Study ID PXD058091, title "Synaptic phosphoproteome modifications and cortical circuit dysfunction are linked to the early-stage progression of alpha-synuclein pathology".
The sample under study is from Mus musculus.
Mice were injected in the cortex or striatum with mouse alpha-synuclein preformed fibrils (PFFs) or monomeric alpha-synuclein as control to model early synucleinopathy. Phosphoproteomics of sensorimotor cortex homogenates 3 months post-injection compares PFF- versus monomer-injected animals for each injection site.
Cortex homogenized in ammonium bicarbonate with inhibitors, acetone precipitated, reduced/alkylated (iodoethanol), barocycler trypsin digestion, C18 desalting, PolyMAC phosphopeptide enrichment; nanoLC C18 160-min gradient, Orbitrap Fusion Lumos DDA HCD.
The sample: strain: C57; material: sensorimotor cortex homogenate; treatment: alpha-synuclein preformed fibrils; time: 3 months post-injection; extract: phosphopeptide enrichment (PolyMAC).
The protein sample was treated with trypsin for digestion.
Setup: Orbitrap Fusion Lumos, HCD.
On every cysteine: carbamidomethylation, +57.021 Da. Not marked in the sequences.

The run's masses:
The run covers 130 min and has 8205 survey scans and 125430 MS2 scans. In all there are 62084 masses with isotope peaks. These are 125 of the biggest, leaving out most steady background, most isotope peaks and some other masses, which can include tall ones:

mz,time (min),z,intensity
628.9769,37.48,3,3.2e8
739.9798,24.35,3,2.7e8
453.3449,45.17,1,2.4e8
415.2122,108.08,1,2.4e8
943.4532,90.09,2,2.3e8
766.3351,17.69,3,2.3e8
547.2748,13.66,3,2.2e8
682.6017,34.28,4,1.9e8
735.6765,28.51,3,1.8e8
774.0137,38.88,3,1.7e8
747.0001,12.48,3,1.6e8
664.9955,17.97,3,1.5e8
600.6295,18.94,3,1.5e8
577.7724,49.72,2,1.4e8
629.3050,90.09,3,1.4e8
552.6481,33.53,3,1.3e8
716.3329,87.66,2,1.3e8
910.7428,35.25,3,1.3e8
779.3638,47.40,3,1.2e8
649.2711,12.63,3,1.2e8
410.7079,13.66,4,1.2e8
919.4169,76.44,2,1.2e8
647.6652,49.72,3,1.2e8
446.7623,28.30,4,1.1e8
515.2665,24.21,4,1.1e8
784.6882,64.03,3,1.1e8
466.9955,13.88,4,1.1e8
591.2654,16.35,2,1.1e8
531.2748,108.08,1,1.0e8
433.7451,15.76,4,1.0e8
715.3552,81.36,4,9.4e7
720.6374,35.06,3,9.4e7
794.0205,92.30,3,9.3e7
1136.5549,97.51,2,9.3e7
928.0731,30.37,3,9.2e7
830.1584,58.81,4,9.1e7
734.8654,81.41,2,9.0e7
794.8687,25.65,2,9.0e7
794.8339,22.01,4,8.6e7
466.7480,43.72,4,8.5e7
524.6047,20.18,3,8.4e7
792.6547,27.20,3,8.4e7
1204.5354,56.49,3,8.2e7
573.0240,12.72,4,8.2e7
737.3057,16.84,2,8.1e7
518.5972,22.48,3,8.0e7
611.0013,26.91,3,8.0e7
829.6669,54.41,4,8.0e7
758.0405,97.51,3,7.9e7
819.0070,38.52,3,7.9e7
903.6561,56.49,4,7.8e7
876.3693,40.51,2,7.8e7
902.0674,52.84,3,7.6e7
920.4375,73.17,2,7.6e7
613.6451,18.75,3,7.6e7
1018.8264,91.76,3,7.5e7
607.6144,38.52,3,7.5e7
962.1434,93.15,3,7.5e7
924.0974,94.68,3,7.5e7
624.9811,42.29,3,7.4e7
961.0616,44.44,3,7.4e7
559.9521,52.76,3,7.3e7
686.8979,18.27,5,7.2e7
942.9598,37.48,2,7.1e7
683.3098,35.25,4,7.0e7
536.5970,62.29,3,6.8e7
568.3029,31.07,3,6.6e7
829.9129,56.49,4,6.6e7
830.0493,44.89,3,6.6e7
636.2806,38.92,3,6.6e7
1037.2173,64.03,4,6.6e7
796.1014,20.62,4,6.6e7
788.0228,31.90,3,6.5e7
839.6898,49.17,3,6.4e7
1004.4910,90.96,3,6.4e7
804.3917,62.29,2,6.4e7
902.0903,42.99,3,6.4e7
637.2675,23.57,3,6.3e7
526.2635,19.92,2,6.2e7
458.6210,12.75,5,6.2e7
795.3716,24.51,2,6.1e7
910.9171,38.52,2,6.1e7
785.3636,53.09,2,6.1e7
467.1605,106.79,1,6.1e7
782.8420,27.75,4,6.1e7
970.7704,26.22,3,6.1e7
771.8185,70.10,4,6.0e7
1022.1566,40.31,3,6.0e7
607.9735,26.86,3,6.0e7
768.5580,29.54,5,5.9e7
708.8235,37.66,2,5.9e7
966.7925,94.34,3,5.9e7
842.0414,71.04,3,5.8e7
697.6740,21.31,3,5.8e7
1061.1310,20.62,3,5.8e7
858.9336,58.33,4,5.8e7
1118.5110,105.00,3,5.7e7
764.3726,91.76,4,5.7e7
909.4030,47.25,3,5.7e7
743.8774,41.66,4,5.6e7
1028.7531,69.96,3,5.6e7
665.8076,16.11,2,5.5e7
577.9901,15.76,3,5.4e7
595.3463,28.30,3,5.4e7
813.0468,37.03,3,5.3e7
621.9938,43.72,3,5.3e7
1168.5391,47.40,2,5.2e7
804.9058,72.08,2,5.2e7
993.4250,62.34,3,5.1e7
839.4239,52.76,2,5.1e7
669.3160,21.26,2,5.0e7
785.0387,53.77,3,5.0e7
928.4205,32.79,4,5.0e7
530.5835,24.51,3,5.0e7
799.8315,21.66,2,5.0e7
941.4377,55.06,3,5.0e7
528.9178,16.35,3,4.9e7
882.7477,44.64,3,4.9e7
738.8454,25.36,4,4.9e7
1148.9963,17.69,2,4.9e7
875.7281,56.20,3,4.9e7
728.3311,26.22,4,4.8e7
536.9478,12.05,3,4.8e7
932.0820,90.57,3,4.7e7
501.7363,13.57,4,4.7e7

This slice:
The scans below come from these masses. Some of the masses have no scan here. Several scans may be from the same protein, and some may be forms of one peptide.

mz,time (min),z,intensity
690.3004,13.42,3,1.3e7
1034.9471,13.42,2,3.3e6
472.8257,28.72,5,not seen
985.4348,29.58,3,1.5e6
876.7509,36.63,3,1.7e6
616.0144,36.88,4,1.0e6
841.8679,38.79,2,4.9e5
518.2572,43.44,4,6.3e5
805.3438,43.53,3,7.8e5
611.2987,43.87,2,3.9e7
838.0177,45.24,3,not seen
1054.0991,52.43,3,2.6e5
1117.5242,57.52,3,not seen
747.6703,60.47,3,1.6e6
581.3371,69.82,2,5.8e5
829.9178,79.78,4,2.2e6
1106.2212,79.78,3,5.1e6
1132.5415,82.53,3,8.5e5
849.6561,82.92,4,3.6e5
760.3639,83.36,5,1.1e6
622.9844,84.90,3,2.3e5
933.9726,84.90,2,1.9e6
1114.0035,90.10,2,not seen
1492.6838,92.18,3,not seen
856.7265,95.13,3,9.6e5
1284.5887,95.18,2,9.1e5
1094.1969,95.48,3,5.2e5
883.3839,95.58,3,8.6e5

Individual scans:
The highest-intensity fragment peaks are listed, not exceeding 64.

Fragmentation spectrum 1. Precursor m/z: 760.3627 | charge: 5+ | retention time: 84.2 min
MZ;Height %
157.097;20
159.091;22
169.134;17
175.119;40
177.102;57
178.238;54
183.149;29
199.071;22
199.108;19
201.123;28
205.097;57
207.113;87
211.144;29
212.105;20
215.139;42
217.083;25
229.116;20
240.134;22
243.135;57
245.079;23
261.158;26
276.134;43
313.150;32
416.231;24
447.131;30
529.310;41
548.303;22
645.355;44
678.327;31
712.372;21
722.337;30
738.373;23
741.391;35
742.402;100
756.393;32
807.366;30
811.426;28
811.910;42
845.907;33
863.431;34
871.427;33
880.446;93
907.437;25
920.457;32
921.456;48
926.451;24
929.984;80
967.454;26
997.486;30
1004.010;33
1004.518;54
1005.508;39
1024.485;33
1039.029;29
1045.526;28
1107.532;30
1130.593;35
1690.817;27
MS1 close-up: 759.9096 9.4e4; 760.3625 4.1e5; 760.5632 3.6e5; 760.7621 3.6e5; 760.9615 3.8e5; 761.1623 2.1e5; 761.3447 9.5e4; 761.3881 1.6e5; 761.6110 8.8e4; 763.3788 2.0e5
Top candidate: IEDSQPHIPLIDDTDLEEDAALKQNSS[Phospho]PPSSLNK with an M+1 precursor
Estimated confidence: 80%
Close rivals: IEDSQPHIPLIDDTDLEEDAALKQNS[Phospho]SPPSSLNK with an M+1 precursor, 5%
These differ only in where the modification sits.
Source protein: Plasma membrane calcium-transporting ATPase 2 (Atp2b2, Q9R0K7)
Matched peaks, taking the likeliest candidate:
742.402 y(7)+
243.135 b(2)+
921.456 b(8)+ 13C
645.355 y(6)+
215.139 a(2)+
1005.508 y(19)-H3PO4++
1130.593 b(10)+
313.150 int(SQP)
920.457 b(8)+
807.366 b(7)+
997.486 y(27)+++
811.426 y(8)-H3PO4+
261.158 y(2)+
548.303 y(5)+

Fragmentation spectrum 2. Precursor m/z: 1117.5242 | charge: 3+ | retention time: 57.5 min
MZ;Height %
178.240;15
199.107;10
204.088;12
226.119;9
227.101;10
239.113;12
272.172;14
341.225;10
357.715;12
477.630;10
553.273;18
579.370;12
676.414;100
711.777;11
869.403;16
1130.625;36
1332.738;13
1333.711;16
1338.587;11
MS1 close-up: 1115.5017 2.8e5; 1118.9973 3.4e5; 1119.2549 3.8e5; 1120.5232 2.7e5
Top candidate: THTNVMNATS[Phospho]PPAGSNGNSVTTPGNSVPPPLPR with an M+1 precursor
Estimated confidence: 35%
Close rivals: THTNVMNAT[Phospho]SPPAGSN[Deamidated]GNSVTTPGNSVPPPLPR, 25%; THTNVMNATSPPAGS[Phospho]NGNSVTTPGNSVPPPLPR with an M+1 precursor, 5%; THTNVMNAT[Phospho]SPPAGSNGN[Deamidated]SVTTPGNSVPPPLPR, 5%
Source protein: WD repeat-containing protein 20 (Wdr20, Q3UWE6), if the peptide is right
Matched peaks, taking the likeliest candidate:
676.414 y(6)+
1130.625 y(11)+
553.273 b(5)+
869.403 b(8)+
272.172 y(2)+
1332.738 y(13)+
239.113 b(2)+
579.370 y(5)+
199.107 int(TP)
226.119 int(PAG)

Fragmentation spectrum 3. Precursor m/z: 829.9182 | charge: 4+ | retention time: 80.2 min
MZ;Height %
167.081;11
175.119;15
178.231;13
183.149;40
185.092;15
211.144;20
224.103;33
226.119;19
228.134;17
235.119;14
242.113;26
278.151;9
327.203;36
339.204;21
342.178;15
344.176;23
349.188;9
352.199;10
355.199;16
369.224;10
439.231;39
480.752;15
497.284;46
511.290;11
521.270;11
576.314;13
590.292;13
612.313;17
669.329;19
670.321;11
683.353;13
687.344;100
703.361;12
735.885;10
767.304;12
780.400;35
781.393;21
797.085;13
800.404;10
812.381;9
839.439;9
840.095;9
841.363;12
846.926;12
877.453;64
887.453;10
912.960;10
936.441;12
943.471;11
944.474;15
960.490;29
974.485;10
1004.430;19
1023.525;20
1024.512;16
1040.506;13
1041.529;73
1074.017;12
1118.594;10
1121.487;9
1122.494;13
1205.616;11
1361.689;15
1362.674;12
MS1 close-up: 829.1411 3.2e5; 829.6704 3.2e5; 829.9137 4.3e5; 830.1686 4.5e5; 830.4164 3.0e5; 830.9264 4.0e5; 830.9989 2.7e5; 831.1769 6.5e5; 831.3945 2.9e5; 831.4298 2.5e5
Top candidate: LNNLSPASHLASSS[Phospho]PPPGLPSGLPSGLPSGSPSR with an M+1 precursor
Estimated confidence: 50%
Close rivals: LNNLSPASHLASS[Phospho]SPPPGLPSGLPSGLPSGSPSR with an M+1 precursor, 20%; LNNLSPASHLASSSPPPGLPS[Phospho]GLPSGLPSGSPSR with an M+1 precursor, 10%; LNNLSPASHLAS[Phospho]SSPPPGLPSGLPSGLPSGSPSR with an M+1 precursor, 5%
These differ only in where the modification sits.
Source protein: SRC kinase signaling inhibitor 1 (Srcin1, Q9QWI6)
Matched peaks, taking the likeliest candidate:
687.344 y(7)+
1041.529 y(11)+
780.400 b(8)-NH3+
224.103 int(PSG-H2O)
960.490 b(20)-H3PO4++
242.113 int(PSG)
344.176 y(7)++
1023.525 y(11)-H2O+
669.329 y(7)-H2O+
228.134 b(2)+
1024.512 y(11)-NH3+
355.199 int(GLPS)
175.119 y(1)+
944.474 y(10)+
1361.689 b(14)-H3PO4+
342.178 b(3)+
590.292 y(6)+
521.270 y(11)++
670.321 y(7)-NH3+
1205.616 b(12)+
1118.594 b(11)+
349.188 int(PPPG)
839.439 y(9)-H2O+

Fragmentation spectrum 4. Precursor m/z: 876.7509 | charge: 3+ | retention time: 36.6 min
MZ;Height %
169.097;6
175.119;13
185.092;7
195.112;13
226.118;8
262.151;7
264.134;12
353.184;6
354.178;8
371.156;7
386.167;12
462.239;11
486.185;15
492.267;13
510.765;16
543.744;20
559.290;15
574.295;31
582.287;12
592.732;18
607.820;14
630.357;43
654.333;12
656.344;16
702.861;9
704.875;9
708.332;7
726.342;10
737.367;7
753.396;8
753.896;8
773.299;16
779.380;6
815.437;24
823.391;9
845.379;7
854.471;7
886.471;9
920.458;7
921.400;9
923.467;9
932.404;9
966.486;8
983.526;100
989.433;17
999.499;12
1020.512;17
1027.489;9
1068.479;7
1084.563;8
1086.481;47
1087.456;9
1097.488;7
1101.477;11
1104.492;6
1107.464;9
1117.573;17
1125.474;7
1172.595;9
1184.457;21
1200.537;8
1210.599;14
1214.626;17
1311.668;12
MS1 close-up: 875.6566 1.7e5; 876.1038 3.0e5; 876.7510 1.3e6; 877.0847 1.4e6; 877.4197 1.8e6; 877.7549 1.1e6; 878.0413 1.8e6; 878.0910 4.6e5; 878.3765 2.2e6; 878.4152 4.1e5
Top candidate: SSGAT[Phospho]PVSGPPPPSASSTPAGQPTAVSR
Estimated confidence: 35%
Close rivals: S[Phospho]SGATPVSGPPPPSASSTPAGQPTAVSR, 25%; SS[Phospho]GATPVSGPPPPSASSTPAGQPTAVSR, 10%; SSGATPVSGPPPPSAS[Phospho]STPAGQPTAVSR, 5%
These differ only in where the modification sits.
Source protein: SRC kinase signaling inhibitor 1 (Srcin1, Q9QWI6), if the peptide is right
Matched peaks, taking the likeliest candidate:
983.526 y(10)+
630.357 y(6)+
815.437 y(8)+
175.119 y(1)+
492.267 y(10)++
386.167 b(5)-H3PO4+
1311.668 y(14)-H2O+
582.287 b(7)-H3PO4+
726.342 b(9)-H3PO4+
886.471 y(9)+
823.391 b(10)-H3PO4+
1084.563 y(11)+
354.178 int(PAGQ)
226.118 int(PAG)
262.151 y(2)+
353.184 int(PPSA)

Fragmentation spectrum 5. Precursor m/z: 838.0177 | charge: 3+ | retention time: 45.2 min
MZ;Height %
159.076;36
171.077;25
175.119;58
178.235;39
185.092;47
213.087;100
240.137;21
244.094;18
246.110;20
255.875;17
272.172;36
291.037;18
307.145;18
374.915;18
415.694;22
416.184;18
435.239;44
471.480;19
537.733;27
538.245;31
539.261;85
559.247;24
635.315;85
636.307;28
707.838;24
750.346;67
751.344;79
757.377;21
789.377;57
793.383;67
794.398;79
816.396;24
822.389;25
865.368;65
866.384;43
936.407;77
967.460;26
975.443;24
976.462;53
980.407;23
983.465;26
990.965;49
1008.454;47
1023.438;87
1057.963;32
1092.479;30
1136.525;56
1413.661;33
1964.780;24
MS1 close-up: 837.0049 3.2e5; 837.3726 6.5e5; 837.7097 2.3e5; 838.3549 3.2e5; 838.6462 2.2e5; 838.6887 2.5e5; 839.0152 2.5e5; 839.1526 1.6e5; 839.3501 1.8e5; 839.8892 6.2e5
Top candidate: GEPDPERSS[Phospho]PPM[Oxidation]LSADDAEYPR
Estimated confidence: 75%
Close rivals: GEPDPERS[Phospho]SPPM[Oxidation]LSADDAEYPR, 15%
These differ only in where the modification sits.
Source protein: SRC kinase signaling inhibitor 1 (Srcin1, Q9QWI6)
Matched peaks, taking the likeliest candidate:
1023.438 y(9)+
635.315 y(5)+
936.407 y(8)+
750.346 y(6)+
865.368 y(7)+
175.119 y(1)+
1136.525 y(10)+
1008.454 y(18)-H3PO4++
435.239 y(3)+
272.172 y(2)+
159.076 a(2)+
1413.661 y(13)-CH4SO+

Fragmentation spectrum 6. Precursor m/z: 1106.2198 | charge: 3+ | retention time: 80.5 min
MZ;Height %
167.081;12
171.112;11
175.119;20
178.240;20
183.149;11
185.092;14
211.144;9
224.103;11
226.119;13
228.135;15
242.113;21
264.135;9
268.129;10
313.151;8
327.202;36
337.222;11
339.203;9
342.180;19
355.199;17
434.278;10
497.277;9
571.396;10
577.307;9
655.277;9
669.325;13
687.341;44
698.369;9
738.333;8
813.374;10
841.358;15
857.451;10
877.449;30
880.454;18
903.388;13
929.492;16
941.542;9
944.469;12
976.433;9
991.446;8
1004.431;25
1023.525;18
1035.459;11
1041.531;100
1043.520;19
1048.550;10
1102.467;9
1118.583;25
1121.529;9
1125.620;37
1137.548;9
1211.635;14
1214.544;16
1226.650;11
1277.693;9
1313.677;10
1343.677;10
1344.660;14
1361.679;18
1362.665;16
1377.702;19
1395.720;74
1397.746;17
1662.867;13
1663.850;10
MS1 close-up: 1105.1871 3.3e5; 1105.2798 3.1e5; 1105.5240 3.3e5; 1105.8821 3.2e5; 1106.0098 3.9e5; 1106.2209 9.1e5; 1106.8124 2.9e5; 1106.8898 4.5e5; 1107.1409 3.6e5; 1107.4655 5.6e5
Top candidate: LNNLSPASHLASSS[Phospho]PPPGLPSGLPSGLPSGSPSR with an M+1 precursor
Estimated confidence: 35%
Close rivals: LNNLS[Phospho]PASHLASSSPPPGLPSGLPSGLPSGSPSR with an M+1 precursor, 30%; LNNLSPASHLAS[Phospho]SSPPPGLPSGLPSGLPSGSPSR with an M+1 precursor, 10%; LNNLSPASHLASS[Phospho]SPPPGLPSGLPSGLPSGSPSR with an M+1 precursor, 10%
These differ only in where the modification sits.
Source protein: SRC kinase signaling inhibitor 1 (Srcin1, Q9QWI6)
Matched peaks, taking the likeliest candidate:
1041.531 y(11)+
1395.720 y(15)+
687.341 y(7)+
1118.583 b(11)+
242.113 int(PSG)
175.119 y(1)+
1377.702 y(15)-H2O+
342.180 b(3)+
880.454 y(19)++
1361.679 b(14)-H3PO4+
1023.525 y(11)-H2O+
355.199 int(GLPS)
228.135 b(2)+
185.092 int(SP)
1211.635 y(13)+
669.325 y(7)-H2O+
1662.867 y(18)+
167.081 int(SP-H2O)
944.469 y(10)+
224.103 int(PSG-H2O)
183.149 int(LP-CO)
171.112 int(GL)
857.451 y(9)+
698.369 y(15)++
577.307 int(PASHLA)
211.144 int(LP)

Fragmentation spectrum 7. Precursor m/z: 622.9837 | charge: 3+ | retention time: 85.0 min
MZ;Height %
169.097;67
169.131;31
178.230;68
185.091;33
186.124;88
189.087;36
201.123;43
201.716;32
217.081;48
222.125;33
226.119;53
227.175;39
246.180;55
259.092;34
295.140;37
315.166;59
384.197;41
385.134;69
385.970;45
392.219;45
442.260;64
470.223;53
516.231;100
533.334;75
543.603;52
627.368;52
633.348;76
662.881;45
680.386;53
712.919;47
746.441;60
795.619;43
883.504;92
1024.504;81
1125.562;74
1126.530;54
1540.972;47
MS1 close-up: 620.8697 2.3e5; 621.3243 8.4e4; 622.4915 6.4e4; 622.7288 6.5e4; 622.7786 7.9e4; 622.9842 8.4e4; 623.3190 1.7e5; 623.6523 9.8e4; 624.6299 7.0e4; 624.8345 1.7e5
Top candidate: EASDIILTDDNFSSIVK
Estimated confidence: 90%
Source protein: Plasma membrane calcium-transporting ATPase 2 (Atp2b2, Q9R0K7)
Matched peaks:
516.231 b(5)+
1024.504 y(9)+
533.334 y(5)+
1125.562 y(10)+
385.134 b(4)-H2O+
246.180 y(2)+
680.386 y(6)+

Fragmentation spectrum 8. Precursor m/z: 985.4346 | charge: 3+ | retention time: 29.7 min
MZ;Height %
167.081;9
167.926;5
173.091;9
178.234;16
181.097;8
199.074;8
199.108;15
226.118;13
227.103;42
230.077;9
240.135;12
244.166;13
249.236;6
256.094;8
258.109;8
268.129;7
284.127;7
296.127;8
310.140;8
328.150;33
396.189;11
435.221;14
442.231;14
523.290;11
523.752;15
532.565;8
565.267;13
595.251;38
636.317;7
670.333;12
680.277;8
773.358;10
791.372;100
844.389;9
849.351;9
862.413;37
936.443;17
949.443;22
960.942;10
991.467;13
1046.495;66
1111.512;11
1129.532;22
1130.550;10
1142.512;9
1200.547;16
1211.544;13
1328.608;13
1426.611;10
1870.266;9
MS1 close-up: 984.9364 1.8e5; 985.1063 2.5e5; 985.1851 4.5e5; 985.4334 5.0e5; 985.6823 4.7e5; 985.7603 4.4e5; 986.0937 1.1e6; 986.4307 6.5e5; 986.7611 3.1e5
Top candidate: GSEPETPSEKVEGSNGAAT[Phospho]PSAPVCGSGSK
Estimated confidence: 85%
Source protein: SRC kinase signaling inhibitor 1 (Srcin1, Q9QWI6)
Matched peaks:
791.372 y(8)+
1046.495 y(11)+
227.103 int(EP)
595.251 y(6)+
862.413 y(9)+
328.150 int(PET)
1129.532 y(12)-H3PO4+
949.443 y(10)+
199.108 int(TP)
523.752 y(11)++
435.221 y(5)+
442.231 int(PSEK)
1211.544 b(25)-H3PO4++
565.267 y(12)-H3PO4++
396.189 y(8)++
1426.611 y(15)+
773.358 y(8)-H2O+
181.097 int(TP-H2O)
256.094 b(3)-H2O+
310.140 int(PET-H2O)

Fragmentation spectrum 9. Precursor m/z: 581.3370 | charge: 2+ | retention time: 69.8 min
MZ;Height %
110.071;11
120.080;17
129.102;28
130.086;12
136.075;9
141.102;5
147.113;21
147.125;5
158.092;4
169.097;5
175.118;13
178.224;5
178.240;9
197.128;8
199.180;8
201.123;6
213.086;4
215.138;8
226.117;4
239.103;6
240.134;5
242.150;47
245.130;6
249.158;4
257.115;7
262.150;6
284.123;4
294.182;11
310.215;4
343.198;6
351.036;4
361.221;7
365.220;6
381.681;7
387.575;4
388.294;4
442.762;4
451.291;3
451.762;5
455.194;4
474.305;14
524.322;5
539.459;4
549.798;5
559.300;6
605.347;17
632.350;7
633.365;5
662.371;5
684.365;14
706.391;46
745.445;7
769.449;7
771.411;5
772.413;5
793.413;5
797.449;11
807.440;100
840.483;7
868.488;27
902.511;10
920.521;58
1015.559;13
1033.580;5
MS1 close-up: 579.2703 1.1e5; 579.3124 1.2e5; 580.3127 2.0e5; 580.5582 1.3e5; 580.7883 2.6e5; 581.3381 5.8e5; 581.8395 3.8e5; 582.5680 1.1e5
Top candidate: GAILTTMLVSR
Estimated confidence: 99%
Source protein: Calcium/calmodulin-dependent protein kinase type II subunit gamma (Camk2g, Q923T9)
Matched peaks:
807.440 y(7)+
920.521 y(8)+
242.150 b(3)+
706.391 y(6)+
605.347 y(5)+
474.305 y(4)+
175.118 y(1)+
902.511 y(8)-H2O+
197.128 int(LT-H2O)
215.138 int(LT)
361.221 y(3)+
262.150 y(2)+
245.130 int(ML)
451.762 y(8)-H2O++
158.092 y(1)-NH3+

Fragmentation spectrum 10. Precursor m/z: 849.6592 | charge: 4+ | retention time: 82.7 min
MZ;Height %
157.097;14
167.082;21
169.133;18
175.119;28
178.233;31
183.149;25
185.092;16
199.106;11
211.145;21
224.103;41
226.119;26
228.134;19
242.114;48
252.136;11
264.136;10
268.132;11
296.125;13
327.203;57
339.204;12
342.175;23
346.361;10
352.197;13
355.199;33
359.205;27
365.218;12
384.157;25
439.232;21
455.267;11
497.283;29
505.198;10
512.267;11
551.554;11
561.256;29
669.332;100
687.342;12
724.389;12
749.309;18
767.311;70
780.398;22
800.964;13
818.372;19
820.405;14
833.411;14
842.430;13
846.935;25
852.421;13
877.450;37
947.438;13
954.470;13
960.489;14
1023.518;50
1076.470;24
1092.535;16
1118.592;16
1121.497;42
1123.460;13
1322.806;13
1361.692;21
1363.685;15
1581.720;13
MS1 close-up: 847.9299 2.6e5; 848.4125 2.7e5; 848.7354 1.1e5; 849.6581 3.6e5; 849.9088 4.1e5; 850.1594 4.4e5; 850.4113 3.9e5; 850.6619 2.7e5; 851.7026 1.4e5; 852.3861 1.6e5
Top candidate: LNNLSPASHLASSS[Phospho]PPPGLPSGLPSGLPSGS[Phospho]PSR
Estimated confidence: 40%
Close rivals: LNNLSPASHLASS[Phospho]SPPPGLPSGLPSGLPSGS[Phospho]PSR, 10%; LNNLSPASHLAS[Phospho]SSPPPGLPSGLPSGLPSGS[Phospho]PSR, 10%; LNNLS[Phospho]PASHLASSSPPPGLPSGLPSGLPSGS[Phospho]PSR, 5%
These differ only in where the modification sits.
Source protein: SRC kinase signaling inhibitor 1 (Srcin1, Q9QWI6), if the peptide is right
Matched peaks, taking the likeliest candidate:
669.332 y(7)-H3PO4+
767.311 y(7)+
1023.518 y(11)-H3PO4+
242.114 int(PSG)
1121.497 y(11)+
224.103 int(PSG-H2O)
355.199 int(GLPS)
561.256 y(11)++
175.119 y(1)+
359.205 y(3)+
183.149 int(LP-CO)
384.157 y(7)++
342.175 b(3)+
780.398 b(8)-NH3+
1361.692 b(14)-H3PO4+
211.145 int(LP)
167.082 int(SP-H2O)
228.134 b(2)+
818.372 b(16)-H2O++
749.309 y(7)-H2O+
185.092 int(SP)
1118.592 b(11)+
1363.685 b(28)++
960.489 b(20)-H3PO4++
157.097 int(SP-CO)
365.218 int(PPGL)
512.267 y(11)-H3PO4++
455.267 b(4)+
252.136 int(PPG)

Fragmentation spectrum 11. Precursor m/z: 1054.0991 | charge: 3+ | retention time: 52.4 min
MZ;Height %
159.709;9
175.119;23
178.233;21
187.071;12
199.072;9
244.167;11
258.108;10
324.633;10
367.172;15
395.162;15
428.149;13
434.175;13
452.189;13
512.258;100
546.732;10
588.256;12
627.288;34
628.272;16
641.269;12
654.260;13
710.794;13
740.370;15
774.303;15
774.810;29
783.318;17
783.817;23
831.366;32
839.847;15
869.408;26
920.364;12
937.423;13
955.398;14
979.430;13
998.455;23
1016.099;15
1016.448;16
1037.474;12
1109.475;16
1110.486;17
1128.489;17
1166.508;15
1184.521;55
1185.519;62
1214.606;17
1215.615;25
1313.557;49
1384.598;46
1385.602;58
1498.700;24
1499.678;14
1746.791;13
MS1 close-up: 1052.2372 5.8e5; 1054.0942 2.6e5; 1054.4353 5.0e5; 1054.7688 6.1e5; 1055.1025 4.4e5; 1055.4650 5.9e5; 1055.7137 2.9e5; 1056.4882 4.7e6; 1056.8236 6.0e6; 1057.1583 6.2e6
Top candidate: EAGHGPGKDEMT[Phospho]DEELAEGEEEIDHAER
Estimated confidence: 99%
Source protein: a variant or close relative of Plasma membrane calcium-transporting ATPase 2 (Atp2b2, Q9R0K7)
Matched peaks:
512.258 y(4)+
1185.519 y(10)+ 13C
1385.602 y(12)+ 13C
1184.521 y(10)+
1313.557 y(11)+
1384.598 y(12)+
627.288 y(5)+
831.366 b(9)-H2O+
869.408 y(7)+
175.119 y(1)+
998.455 y(8)+
783.817 b(15)-H3PO4++ 13C
783.318 b(15)-H3PO4++
1110.486 b(11)+ 13C
1109.475 b(11)+
740.370 y(6)+
1166.508 y(10)-H2O+
839.847 b(16)-H3PO4++
452.189 b(5)+
434.175 b(5)-H2O+
187.071 int(EG)
588.256 b(7)-H2O+
258.108 b(3)+

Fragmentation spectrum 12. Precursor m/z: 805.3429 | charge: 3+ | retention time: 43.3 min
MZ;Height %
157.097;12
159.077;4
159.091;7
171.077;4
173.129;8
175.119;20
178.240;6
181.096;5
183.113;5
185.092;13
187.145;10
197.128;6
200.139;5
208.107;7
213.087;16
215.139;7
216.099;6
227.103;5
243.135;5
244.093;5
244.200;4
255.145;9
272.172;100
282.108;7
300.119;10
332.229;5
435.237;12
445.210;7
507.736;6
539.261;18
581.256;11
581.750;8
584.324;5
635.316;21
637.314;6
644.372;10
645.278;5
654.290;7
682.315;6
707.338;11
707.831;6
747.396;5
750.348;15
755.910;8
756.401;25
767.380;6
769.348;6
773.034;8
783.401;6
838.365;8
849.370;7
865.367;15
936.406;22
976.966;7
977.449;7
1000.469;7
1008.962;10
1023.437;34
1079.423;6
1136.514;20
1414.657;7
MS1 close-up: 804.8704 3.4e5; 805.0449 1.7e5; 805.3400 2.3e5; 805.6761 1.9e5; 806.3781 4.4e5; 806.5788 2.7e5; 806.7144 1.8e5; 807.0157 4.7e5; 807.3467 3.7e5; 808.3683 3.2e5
Top candidate: SPDPERSS[Phospho]PPM[Oxidation]LSADDAEYPR with an M+1 precursor
Estimated confidence: 95%
Source protein: a variant or close relative of SRC kinase signaling inhibitor 1 (Srcin1, Q9QWI6)
Matched peaks:
272.172 y(2)+
1023.437 y(9)+
936.406 y(8)+
635.316 y(5)+
175.119 y(1)+
1136.514 y(10)+
213.087 int(PD)
750.348 y(6)+
865.367 y(7)+
185.092 b(2)+
435.237 y(3)+
157.097 a(2)+
300.119 b(3)+
255.145 y(2)-NH3+
838.365 b(8)-H3PO4+
282.108 b(3)-H2O+
445.210 int(PM[Oxidation]LS)
682.315 b(6)+
769.348 b(7)+
227.103 int(PE)
159.077 int(SA)

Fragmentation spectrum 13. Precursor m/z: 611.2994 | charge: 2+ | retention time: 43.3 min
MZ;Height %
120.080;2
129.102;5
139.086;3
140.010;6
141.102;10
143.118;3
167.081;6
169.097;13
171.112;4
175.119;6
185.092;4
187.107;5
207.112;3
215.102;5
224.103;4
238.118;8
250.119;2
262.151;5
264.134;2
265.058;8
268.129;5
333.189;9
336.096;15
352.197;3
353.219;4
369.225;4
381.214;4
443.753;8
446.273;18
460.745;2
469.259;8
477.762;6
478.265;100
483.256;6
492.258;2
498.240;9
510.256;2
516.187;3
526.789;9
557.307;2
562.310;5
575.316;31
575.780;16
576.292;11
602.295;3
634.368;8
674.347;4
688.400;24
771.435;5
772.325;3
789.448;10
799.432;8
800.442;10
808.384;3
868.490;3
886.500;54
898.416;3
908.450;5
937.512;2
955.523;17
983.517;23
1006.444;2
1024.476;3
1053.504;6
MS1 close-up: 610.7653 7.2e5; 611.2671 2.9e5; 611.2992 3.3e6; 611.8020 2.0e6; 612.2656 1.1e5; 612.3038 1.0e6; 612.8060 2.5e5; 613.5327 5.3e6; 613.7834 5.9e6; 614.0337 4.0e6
Top candidate: APS[Phospho]PTLELASR
Estimated confidence: 99%
Source protein: BTB/POZ domain-containing protein KCTD12 (Kctd12, Q6WVG3)
Matched peaks:
478.265 y(9)-H3PO4++
886.500 y(8)+
575.316 y(5)+
688.400 y(6)+
446.273 y(4)+
955.523 y(9)-H3PO4+
575.780 y(10)++
336.096 b(3)+
169.097 b(2)+
789.448 y(7)+
141.102 a(2)+
333.189 y(3)+
526.789 y(10)-H3PO4++
238.118 b(3)-H3PO4+
443.753 y(8)++
265.058 int(PS[Phospho])
1053.504 y(9)+
175.119 y(1)+
262.151 y(2)+
562.310 precursor-H3PO4++
771.435 y(7)-H2O+
602.295 precursor-H2O++
516.187 b(5)-H2O+
868.490 y(8)-H2O+
557.307 y(5)-H2O+

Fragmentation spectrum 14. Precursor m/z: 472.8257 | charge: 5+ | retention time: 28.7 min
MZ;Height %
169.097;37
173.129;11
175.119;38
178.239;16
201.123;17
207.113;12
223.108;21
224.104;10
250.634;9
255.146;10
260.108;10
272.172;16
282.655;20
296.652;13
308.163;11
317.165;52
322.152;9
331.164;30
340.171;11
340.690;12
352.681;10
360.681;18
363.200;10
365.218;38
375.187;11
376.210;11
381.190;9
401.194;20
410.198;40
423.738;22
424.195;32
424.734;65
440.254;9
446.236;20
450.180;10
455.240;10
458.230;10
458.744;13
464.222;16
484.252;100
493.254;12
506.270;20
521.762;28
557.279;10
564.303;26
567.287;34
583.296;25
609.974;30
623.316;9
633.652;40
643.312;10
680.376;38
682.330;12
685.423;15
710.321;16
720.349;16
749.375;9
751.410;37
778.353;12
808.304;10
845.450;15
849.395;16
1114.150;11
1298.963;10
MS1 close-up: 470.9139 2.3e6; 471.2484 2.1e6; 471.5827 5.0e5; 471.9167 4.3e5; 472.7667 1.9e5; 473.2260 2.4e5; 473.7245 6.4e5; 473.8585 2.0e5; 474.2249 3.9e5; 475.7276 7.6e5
Top candidate: LSYAGGRPPSYAGS[Phospho]PVHHAAER
Estimated confidence: 90%
Source protein: SRC kinase signaling inhibitor 1 (Srcin1, Q9QWI6)
Matched peaks:
175.119 y(1)+
521.762 y(10)-H3PO4++
583.296 y(5)+
446.236 y(4)+
360.681 y(6)++
201.123 b(2)+
720.349 y(6)+
458.744 y(8)++
493.254 y(9)-H3PO4++
682.330 y(13)-H3PO4++
173.129 a(2)+
557.279 y(11)-H3PO4++

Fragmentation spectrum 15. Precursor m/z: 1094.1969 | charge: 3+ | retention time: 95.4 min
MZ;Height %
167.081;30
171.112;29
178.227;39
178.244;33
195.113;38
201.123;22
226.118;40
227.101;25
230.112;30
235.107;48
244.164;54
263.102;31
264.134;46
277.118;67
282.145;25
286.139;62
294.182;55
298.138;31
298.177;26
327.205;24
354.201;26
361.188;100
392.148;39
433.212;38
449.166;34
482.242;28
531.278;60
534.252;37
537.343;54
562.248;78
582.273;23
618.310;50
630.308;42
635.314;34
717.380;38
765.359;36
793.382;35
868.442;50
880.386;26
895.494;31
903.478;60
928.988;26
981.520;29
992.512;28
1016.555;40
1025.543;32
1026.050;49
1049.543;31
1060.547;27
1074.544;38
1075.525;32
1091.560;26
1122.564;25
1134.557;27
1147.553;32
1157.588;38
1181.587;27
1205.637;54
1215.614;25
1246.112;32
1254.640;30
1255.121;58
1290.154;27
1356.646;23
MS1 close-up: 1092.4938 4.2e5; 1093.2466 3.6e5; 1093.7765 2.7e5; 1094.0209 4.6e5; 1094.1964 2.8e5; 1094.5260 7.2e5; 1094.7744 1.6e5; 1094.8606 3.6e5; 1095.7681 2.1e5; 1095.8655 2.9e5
Top candidate: GLDFEIPPPS[Phospho]PPLNLHELSGPAEGTPLT[Phospho]PK
Estimated confidence: 85%
Source protein: SRC kinase signaling inhibitor 1 (Srcin1, Q9QWI6)
Matched peaks:
562.248 b(5)+
286.139 b(3)+
537.343 y(5)-H3PO4+
244.164 y(2)+
1026.050 y(20)-H3PO4++ 13C
226.118 int(GPA)
1074.544 y(20)++
534.252 a(5)+
793.382 y(7)+
635.314 y(5)+
1025.543 y(20)-H3PO4++
298.138 int(PAE)
171.112 b(2)+
327.205 y(3)-H3PO4+

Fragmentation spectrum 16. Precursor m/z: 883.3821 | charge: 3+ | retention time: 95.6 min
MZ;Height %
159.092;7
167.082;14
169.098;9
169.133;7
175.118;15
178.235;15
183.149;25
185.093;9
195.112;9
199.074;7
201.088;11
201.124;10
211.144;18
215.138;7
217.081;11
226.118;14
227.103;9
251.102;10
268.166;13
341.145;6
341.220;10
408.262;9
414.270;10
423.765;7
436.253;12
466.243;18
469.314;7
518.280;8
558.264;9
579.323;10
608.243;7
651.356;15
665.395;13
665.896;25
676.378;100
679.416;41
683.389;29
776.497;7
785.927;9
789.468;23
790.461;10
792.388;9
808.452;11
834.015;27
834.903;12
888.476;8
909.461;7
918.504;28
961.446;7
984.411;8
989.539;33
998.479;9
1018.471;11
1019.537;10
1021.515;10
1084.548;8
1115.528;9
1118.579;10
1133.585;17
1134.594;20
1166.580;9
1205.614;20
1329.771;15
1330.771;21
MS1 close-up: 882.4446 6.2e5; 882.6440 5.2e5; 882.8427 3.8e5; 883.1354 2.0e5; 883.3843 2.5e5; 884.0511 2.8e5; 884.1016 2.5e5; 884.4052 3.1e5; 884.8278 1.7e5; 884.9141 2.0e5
Top candidate: LSYAS[Phospho]AES[Phospho]LETMSEAELPLGFSR
Estimated confidence: 40%
Close rivals: LSY[Phospho]ASAES[Phospho]LETMSEAELPLGFSR, 10%; LSY[Phospho]AS[Phospho]AESLETMSEAELPLGFSR, 10%; LSYAS[Phospho]AESLET[Phospho]MSEAELPLGFSR, 10%
These differ only in where the modification sits.
Source protein: SRC kinase signaling inhibitor 1 (Srcin1, Q9QWI6), if the peptide is right
Matched peaks, taking the likeliest candidate:
676.378 y(6)+
989.539 y(9)+
918.504 y(8)+
789.468 y(7)+
1205.614 y(11)+
466.243 y(4)+
175.118 y(1)+
268.166 int(PLG)
1118.579 y(10)+
579.323 y(5)+
201.124 b(2)+
984.411 b(9)-H3PO4+

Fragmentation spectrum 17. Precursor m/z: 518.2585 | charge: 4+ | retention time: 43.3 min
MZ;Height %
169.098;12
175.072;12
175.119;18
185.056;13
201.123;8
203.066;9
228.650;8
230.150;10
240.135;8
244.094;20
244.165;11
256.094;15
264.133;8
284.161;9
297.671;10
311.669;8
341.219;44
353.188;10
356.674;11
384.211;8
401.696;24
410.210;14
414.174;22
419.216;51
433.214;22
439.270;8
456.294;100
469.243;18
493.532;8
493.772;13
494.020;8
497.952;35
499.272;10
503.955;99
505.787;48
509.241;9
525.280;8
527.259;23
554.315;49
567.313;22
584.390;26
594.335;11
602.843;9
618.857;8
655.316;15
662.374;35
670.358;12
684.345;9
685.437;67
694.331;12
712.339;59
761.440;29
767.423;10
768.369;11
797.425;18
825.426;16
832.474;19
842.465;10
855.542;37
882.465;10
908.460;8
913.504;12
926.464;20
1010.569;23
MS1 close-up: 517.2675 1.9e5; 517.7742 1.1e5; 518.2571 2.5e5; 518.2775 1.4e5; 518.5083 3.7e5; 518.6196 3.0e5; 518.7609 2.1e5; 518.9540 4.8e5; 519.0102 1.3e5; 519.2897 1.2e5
Top candidate: DQLRDAS[Phospho]PPPAFKPEPPK
Estimated confidence: 99%
Source protein: Tight junction protein 2 (Tjp2, Q9Z0U1)
Matched peaks:
554.315 y(10)++
505.787 y(9)++
341.219 y(3)+
1010.569 y(9)+
567.313 y(5)+
433.214 b(8)-H3PO4++
244.094 b(2)+
913.504 y(8)+
670.358 int(PAFKPE)
594.335 y(11)-NH3++
768.369 b(7)-H3PO4+
244.165 y(2)+
284.161 y(5)++
602.843 y(11)++

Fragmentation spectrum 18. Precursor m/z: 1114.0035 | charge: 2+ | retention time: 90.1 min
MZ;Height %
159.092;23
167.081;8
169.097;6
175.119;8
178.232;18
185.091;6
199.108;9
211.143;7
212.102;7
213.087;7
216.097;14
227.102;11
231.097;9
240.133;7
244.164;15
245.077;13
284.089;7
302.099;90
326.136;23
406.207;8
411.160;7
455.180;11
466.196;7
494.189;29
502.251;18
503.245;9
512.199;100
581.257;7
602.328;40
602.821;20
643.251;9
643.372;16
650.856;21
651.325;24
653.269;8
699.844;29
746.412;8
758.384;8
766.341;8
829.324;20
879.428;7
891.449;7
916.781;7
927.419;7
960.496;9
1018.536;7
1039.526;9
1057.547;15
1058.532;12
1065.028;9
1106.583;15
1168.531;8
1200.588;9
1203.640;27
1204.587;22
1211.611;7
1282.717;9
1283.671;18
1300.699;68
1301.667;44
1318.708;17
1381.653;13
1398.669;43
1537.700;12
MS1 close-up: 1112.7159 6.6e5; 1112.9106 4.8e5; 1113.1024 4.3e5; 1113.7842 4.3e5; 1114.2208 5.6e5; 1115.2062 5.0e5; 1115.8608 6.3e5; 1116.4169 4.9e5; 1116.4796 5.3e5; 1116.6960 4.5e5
Top candidate: [Gln->pyro-Glu]-QVDEGMWPPPNNLLNQS[Phospho]PK
Estimated confidence: 99%
Source protein: SRC kinase signaling inhibitor 1 (Srcin1, Q9QWI6)
Matched peaks:
512.199 b(5)+
302.099 int(DEG)
1300.699 y(12)-H3PO4+
1398.669 y(12)+
602.328 y(11)-H3PO4++
494.189 b(5)-H2O+
699.844 y(12)++
1203.640 y(11)-H3PO4+
651.325 y(11)++
159.092 W immonium
326.136 b(3)+
1204.587 y(10)+
650.856 y(12)-H3PO4++
829.324 b(7)+
1106.583 y(10)-H3PO4+
244.164 y(2)+
1381.653 y(12)-NH3+
245.077 int(DE)
455.180 b(4)+
643.251 b(6)+
1065.028 precursor-H3PO4++
653.269 y(5)+
406.207 int(PPPN)
766.341 y(6)+
879.428 y(7)+
212.102 int(PN)
284.089 int(DEG-H2O)
411.160 y(3)+

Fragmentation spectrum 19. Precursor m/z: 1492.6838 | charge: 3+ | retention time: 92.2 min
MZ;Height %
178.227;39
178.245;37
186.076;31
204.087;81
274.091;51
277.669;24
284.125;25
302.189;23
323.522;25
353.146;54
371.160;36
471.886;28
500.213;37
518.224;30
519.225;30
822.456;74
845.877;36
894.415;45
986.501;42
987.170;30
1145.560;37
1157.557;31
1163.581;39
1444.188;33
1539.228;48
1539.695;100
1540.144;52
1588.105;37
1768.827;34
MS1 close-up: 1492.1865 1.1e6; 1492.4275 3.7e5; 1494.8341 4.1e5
Top candidate: none found

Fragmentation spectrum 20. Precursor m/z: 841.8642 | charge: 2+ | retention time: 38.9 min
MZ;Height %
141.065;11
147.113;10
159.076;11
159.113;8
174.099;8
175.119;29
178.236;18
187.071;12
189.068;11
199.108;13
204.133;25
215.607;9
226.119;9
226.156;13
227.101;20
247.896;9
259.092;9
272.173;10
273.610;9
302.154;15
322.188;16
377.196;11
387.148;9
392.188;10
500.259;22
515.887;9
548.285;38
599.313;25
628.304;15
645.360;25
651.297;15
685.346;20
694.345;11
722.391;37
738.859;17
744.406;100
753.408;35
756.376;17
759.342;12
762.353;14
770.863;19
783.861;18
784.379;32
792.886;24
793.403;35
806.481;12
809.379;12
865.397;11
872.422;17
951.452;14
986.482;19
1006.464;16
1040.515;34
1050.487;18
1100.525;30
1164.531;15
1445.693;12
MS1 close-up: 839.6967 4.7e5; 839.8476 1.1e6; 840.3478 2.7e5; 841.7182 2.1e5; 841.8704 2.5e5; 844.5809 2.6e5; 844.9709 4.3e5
Top candidate: TS[Phospho]IHNFM[Oxidation]AHPEFR
Estimated confidence: 55%
Close rivals: T[Phospho]SIHNFM[Oxidation]AHPEFR, 40%
These differ only in where the modification sits.
Source protein: Plasma membrane calcium-transporting ATPase 2 (Atp2b2, Q9R0K7)
Matched peaks, taking the likeliest candidate:
548.285 y(4)+
1100.525 y(9)-CH4SO+
175.119 y(1)+
792.886 precursor-H3PO4++
685.346 y(5)+
986.482 y(8)-CH4SO+
1050.487 y(8)+
756.376 y(6)+
322.188 y(2)+
651.297 y(10)++
1164.531 y(9)+

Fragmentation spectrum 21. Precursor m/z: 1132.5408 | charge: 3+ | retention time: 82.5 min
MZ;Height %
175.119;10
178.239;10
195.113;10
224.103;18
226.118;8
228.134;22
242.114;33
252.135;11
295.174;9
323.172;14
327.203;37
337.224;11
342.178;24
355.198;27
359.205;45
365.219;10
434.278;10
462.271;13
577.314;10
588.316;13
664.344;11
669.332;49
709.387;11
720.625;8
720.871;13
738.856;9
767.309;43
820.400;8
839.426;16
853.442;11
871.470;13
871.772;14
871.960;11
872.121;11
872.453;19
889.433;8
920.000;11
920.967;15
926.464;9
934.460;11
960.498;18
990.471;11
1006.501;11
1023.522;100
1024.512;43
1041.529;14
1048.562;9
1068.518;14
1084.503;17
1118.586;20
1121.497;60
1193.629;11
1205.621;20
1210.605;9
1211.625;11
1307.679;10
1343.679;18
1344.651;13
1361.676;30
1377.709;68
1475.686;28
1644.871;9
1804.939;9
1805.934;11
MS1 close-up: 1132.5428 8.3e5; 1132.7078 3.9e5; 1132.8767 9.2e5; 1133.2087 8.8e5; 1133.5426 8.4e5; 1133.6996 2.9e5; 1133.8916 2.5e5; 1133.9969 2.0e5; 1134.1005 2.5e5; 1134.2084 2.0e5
Top candidate: LNNLSPASHLASSS[Phospho]PPPGLPSGLPSGLPSGS[Phospho]PSR
Estimated confidence: 65%
Close rivals: LNNLSPASHLASS[Phospho]SPPPGLPSGLPSGLPSGS[Phospho]PSR, 15%; LNNLSPASHLASSS[Phospho]PPPGLPSGLPSGLPS[Phospho]GSPSR, 10%
These differ only in where the modification sits.
Source protein: SRC kinase signaling inhibitor 1 (Srcin1, Q9QWI6)
Matched peaks, taking the likeliest candidate:
1023.522 y(11)-H3PO4+
1377.709 y(15)-H3PO4+
1121.497 y(11)+
669.332 y(7)-H3PO4+
359.205 y(3)+
767.309 y(7)+
242.114 int(PSG)
1361.676 b(14)-H3PO4+
1475.686 y(15)+
355.198 int(GLPS)
342.178 b(3)+
228.134 b(2)+
1118.586 b(11)+
1205.621 b(12)+
224.103 int(PSG-H2O)
960.498 b(20)-H3PO4++
839.426 y(9)-H3PO4+
462.271 int(PPPGL)
871.470 y(19)-H3PO4++
252.135 int(PPG)
1193.629 y(13)-H3PO4+
934.460 b(9)+
920.000 y(20)-H3PO4++
365.219 int(PPGL)
175.119 y(1)+
195.113 int(PP)
1644.871 y(18)-H3PO4+
926.464 y(10)-H3PO4+

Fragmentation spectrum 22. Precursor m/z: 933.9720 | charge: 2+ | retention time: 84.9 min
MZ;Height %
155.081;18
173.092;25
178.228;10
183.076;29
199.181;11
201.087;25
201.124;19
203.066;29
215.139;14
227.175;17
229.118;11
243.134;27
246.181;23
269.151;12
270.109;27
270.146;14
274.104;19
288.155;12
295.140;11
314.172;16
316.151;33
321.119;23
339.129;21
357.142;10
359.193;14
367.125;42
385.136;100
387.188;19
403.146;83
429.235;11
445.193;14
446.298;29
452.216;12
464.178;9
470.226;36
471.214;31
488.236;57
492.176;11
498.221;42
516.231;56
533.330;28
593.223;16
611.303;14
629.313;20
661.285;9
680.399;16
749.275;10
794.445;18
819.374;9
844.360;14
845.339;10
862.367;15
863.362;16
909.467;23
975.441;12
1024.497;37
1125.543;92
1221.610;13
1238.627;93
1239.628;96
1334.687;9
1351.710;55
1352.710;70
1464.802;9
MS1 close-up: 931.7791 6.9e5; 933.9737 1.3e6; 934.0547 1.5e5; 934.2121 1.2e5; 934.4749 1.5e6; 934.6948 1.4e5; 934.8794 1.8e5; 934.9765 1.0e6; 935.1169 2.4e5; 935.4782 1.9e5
The same neutral mass as scan 7, in a different charge state and at about the same time. Recurring here: scan 7's b(5)+, y(2)+, y(5)+, y(6)+, y(9)+ and y(10)+.
Top candidate: EASDIILTDDNFSSIVK
Estimated confidence: 99%
Source protein: Plasma membrane calcium-transporting ATPase 2 (Atp2b2, Q9R0K7)
Matched peaks:
385.136 b(4)-H2O+
1239.628 y(11)+ 13C
1238.627 y(11)+
1125.543 y(10)+
403.146 b(4)+
1352.710 y(12)+ 13C
488.236 a(5)+
516.231 b(5)+
1351.710 y(12)+
498.221 b(5)-H2O+
1024.497 y(9)+
316.151 int(SDI)
183.076 b(2)-H2O+
446.298 y(4)+
203.066 int(SD)
533.330 y(5)+
270.109 b(3)-H2O+
201.087 b(2)+
173.092 a(2)+
246.181 y(2)+
909.467 y(8)+
629.313 b(6)+
201.124 int(SI)
387.188 int(ASDI)
274.104 int(ASD)
794.445 y(7)+
227.175 int(II)
680.399 y(6)+
445.193 int(LTDD)
611.303 b(6)-H2O+
270.146 int(SSI-H2O)
215.139 int(LT)
1221.610 y(11)-NH3+
288.155 int(SSI)
199.181 int(II-CO)
429.235 int(SDII)
492.176 int(DDNF)
229.118 int(DI)
464.178 int(DNFS)
1464.802 y(13)+
1334.687 y(12)-NH3+

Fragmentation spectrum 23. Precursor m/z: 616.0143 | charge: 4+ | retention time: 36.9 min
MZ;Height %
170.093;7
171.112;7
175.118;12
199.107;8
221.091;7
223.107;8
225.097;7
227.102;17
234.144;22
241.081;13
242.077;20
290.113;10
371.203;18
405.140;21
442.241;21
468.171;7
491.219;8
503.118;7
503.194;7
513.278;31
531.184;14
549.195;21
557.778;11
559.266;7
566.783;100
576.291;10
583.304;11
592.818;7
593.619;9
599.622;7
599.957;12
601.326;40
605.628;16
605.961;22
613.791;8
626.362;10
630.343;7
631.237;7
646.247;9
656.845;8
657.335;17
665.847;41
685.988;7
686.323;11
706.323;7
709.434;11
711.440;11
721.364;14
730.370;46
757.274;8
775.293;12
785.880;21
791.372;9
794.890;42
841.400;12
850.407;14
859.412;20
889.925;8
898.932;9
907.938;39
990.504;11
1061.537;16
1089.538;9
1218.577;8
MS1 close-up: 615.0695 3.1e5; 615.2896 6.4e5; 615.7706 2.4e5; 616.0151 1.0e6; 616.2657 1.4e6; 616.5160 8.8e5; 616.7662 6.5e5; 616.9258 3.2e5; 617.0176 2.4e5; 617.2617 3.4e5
Top candidate: GS[Phospho]YGSDPEEEEYRQQLAAHSK
Estimated confidence: 60%
Close rivals: GSYGS[Phospho]DPEEEEYRQQLAAHSK, 40%
These differ only in where the modification sits.
Source protein: Tight junction protein 2 (Tjp2, Q9Z0U1)
Matched peaks, taking the likeliest candidate:
730.370 y(12)++
794.890 y(13)++
665.847 y(11)++
601.326 y(10)++
907.938 y(15)++
513.278 y(5)+
605.961 y(15)+++ 13C
234.144 y(2)+
442.241 y(4)+
549.195 b(6)-H3PO4+
785.880 y(13)-H2O++
859.412 y(14)++
371.203 y(3)+
657.335 y(11)-NH3++
227.102 int(PE)
605.628 y(15)+++
721.364 y(12)-H2O++
850.407 y(14)-H2O++
775.293 b(8)-H3PO4+
290.113 b(3)-H3PO4+
576.291 int(YRQQ)
626.362 y(6)+
898.932 y(15)-H2O++
646.247 b(7)-H3PO4+
656.845 y(11)-H2O++
199.107 int(PE-CO)
225.097 int(HS)
221.091 int(YG)
592.818 y(10)-NH3++

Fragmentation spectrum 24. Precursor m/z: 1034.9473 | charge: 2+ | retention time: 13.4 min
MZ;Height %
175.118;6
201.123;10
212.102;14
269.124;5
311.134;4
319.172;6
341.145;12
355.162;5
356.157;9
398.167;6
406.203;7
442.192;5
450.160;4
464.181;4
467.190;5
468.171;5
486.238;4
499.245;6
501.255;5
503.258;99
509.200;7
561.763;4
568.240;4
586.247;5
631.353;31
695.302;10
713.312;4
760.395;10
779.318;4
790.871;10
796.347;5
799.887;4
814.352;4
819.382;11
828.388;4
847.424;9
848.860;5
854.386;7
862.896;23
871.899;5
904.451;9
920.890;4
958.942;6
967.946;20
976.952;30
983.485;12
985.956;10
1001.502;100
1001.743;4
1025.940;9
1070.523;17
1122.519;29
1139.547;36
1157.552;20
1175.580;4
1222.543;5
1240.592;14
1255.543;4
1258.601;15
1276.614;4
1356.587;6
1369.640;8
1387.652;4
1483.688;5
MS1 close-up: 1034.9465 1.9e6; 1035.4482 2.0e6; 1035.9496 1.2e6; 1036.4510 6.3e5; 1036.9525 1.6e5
Top candidate: EVSGPNETSS[Phospho]PGSEKPSGSR
Estimated confidence: 99%
Source protein: SRC kinase signaling inhibitor 1 (Srcin1, Q9QWI6)
Matched peaks:
1001.502 y(10)+
503.258 y(5)+
631.353 y(6)+
1157.552 y(12)-H3PO4+
1070.523 y(11)-H3PO4+
1258.601 y(13)-H3PO4+
212.102 int(PN)
341.145 int(PNE)
983.485 y(10)-H2O+
985.956 precursor-H3PO4++
760.395 y(7)+
695.302 b(7)-H2O+
201.123 a(2)+
904.451 y(9)+
847.424 y(8)+
1025.940 precursor-H2O++
356.157 int(SGPN)
406.203 y(4)+
319.172 y(3)+
175.118 y(1)+
398.167 int(GPNE)
1356.587 y(13)+
796.347 b(8)-H2O+
442.192 int(PNET)
871.899 y(18)-H3PO4++
848.860 y(16)++
269.124 int(GPN)
355.162 b(4)-H2O+
501.255 y(10)++
920.890 y(18)++
1255.543 y(12)+
1387.652 y(14)-H3PO4+
814.352 b(8)+
828.388 y(17)-H3PO4++
713.312 b(7)+

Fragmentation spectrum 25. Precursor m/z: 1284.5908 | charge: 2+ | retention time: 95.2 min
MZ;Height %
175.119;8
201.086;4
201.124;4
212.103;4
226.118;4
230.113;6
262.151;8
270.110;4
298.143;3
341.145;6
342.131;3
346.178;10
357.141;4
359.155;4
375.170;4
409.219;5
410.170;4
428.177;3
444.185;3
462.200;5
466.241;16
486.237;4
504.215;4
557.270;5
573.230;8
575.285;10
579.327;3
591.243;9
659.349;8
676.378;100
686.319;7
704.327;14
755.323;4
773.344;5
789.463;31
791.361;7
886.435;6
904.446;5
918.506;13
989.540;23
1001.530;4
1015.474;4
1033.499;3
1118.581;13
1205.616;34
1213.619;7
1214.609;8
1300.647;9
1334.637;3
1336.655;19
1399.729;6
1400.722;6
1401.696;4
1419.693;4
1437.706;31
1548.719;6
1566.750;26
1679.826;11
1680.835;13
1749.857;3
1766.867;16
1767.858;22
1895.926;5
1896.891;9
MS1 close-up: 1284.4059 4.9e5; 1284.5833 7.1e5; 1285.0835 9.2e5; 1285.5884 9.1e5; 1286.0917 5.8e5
Top candidate: LSYAS[Phospho]AESLETMSEAELPLGFSR
Estimated confidence: 90%
Close rivals: LS[Phospho]YASAESLETMSEAELPLGFSR, 10%
These differ only in where the modification sits.
Source protein: SRC kinase signaling inhibitor 1 (Srcin1, Q9QWI6)
Matched peaks, taking the likeliest candidate:
676.378 y(6)+
1205.616 y(11)+
789.463 y(7)+
1437.706 y(13)+
1566.750 y(14)+
989.540 y(9)+
1767.858 y(16)+ 13C
1336.655 y(12)+
1766.867 y(16)+
466.241 y(4)+
704.327 b(7)-H3PO4+
1118.581 y(10)+
918.506 y(8)+
1680.835 y(15)+ 13C
1679.826 y(15)+
575.285 b(6)-H3PO4+
346.178 b(3)-H2O+
659.349 y(6)-NH3+
262.151 y(2)+
175.119 y(1)+
791.361 b(8)-H3PO4+
409.219 y(3)+
904.446 b(9)-H3PO4+
201.086 int(AE)
1419.693 y(13)-H2O+
201.124 b(2)+
579.327 y(5)+

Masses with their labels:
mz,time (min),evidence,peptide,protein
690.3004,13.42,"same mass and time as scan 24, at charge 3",EVSGPNETSS[Phospho]PGSEKPSGSR,Srcin1
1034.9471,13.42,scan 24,EVSGPNETSS[Phospho]PGSEKPSGSR,Srcin1
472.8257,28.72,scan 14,LSYAGGRPPSYAGS[Phospho]PVHHAAER,Srcin1
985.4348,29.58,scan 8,GSEPETPSEKVEGSNGAAT[Phospho]PSAPVCGSGSK,Srcin1
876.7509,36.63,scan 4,SSGAT[Phospho]PVSGPPPPSASSTPAGQPTAVSR (only a guess),"Srcin1, if the peptide is right"
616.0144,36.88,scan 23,GS[Phospho]YGSDPEEEEYRQQLAAHSK (site uncertain),Tjp2
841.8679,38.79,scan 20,TS[Phospho]IHNFM[Oxidation]AHPEFR (site uncertain),Atp2b2
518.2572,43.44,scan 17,DQLRDAS[Phospho]PPPAFKPEPPK,Tjp2
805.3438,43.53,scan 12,SPDPERSS[Phospho]PPM[Oxidation]LSADDAEYPR with an M+1 precursor,a variant or close relative of Srcin1
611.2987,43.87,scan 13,APS[Phospho]PTLELASR,Kctd12
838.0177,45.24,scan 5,GEPDPERSS[Phospho]PPM[Oxidation]LSADDAEYPR (site uncertain),Srcin1
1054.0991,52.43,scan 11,EAGHGPGKDEMT[Phospho]DEELAEGEEEIDHAER,a variant or close relative of Atp2b2
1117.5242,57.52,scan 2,THTNVMNATS[Phospho]PPAGSNGNSVTTPGNSVPPPLPR with an M+1 precursor (only a guess),"Wdr20, if the peptide is right"
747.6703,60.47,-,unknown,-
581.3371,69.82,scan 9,GAILTTMLVSR,Camk2g
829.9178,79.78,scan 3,LNNLSPASHLASSS[Phospho]PPPGLPSGLPSGLPSGSPSR with an M+1 precursor (site uncertain),Srcin1
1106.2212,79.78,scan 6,LNNLSPASHLASSS[Phospho]PPPGLPSGLPSGLPSGSPSR with an M+1 precursor (site uncertain),Srcin1
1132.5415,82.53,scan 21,LNNLSPASHLASSS[Phospho]PPPGLPSGLPSGLPSGS[Phospho]PSR (site uncertain),Srcin1
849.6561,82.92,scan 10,LNNLSPASHLASSS[Phospho]PPPGLPSGLPSGLPSGS[Phospho]PSR (only a guess),"Srcin1, if the peptide is right"
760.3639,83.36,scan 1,IEDSQPHIPLIDDTDLEEDAALKQNSS[Phospho]PPSSLNK with an M+1 precursor (site uncertain),Atp2b2
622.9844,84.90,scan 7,EASDIILTDDNFSSIVK,Atp2b2
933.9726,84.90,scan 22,EASDIILTDDNFSSIVK,Atp2b2
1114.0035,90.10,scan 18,[Gln->pyro-Glu]-QVDEGMWPPPNNLLNQS[Phospho]PK,Srcin1
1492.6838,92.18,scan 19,unknown,-
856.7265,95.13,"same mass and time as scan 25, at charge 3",LSYAS[Phospho]AESLETMSEAELPLGFSR (site uncertain),Srcin1
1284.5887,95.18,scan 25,LSYAS[Phospho]AESLETMSEAELPLGFSR (site uncertain),Srcin1
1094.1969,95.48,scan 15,GLDFEIPPPS[Phospho]PPLNLHELSGPAEGTPLT[Phospho]PK,Srcin1
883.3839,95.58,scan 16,LSYAS[Phospho]AES[Phospho]LETMSEAELPLGFSR (only a guess),"Srcin1, if the peptide is right"

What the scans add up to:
- Scans 1, 7, 11, 20 and 22: 4 peptides of Plasma membrane calcium-transporting ATPase 2 (Atp2b2, Q9R0K7) or of its close relatives.
- Scans 3, 5, 6, 8, 12, 14, 15, 18, 21, 24 and 25: 9 peptides of SRC kinase signaling inhibitor 1 (Srcin1, Q9QWI6) or of its close relatives. Scans 4, 10 and 16 may belong here too.
- Scans 17 and 23: 2 peptides of Tight junction protein 2 (Tjp2, Q9Z0U1). These scans cover residues 962-979 and 1132-1152 of its 1167 residues.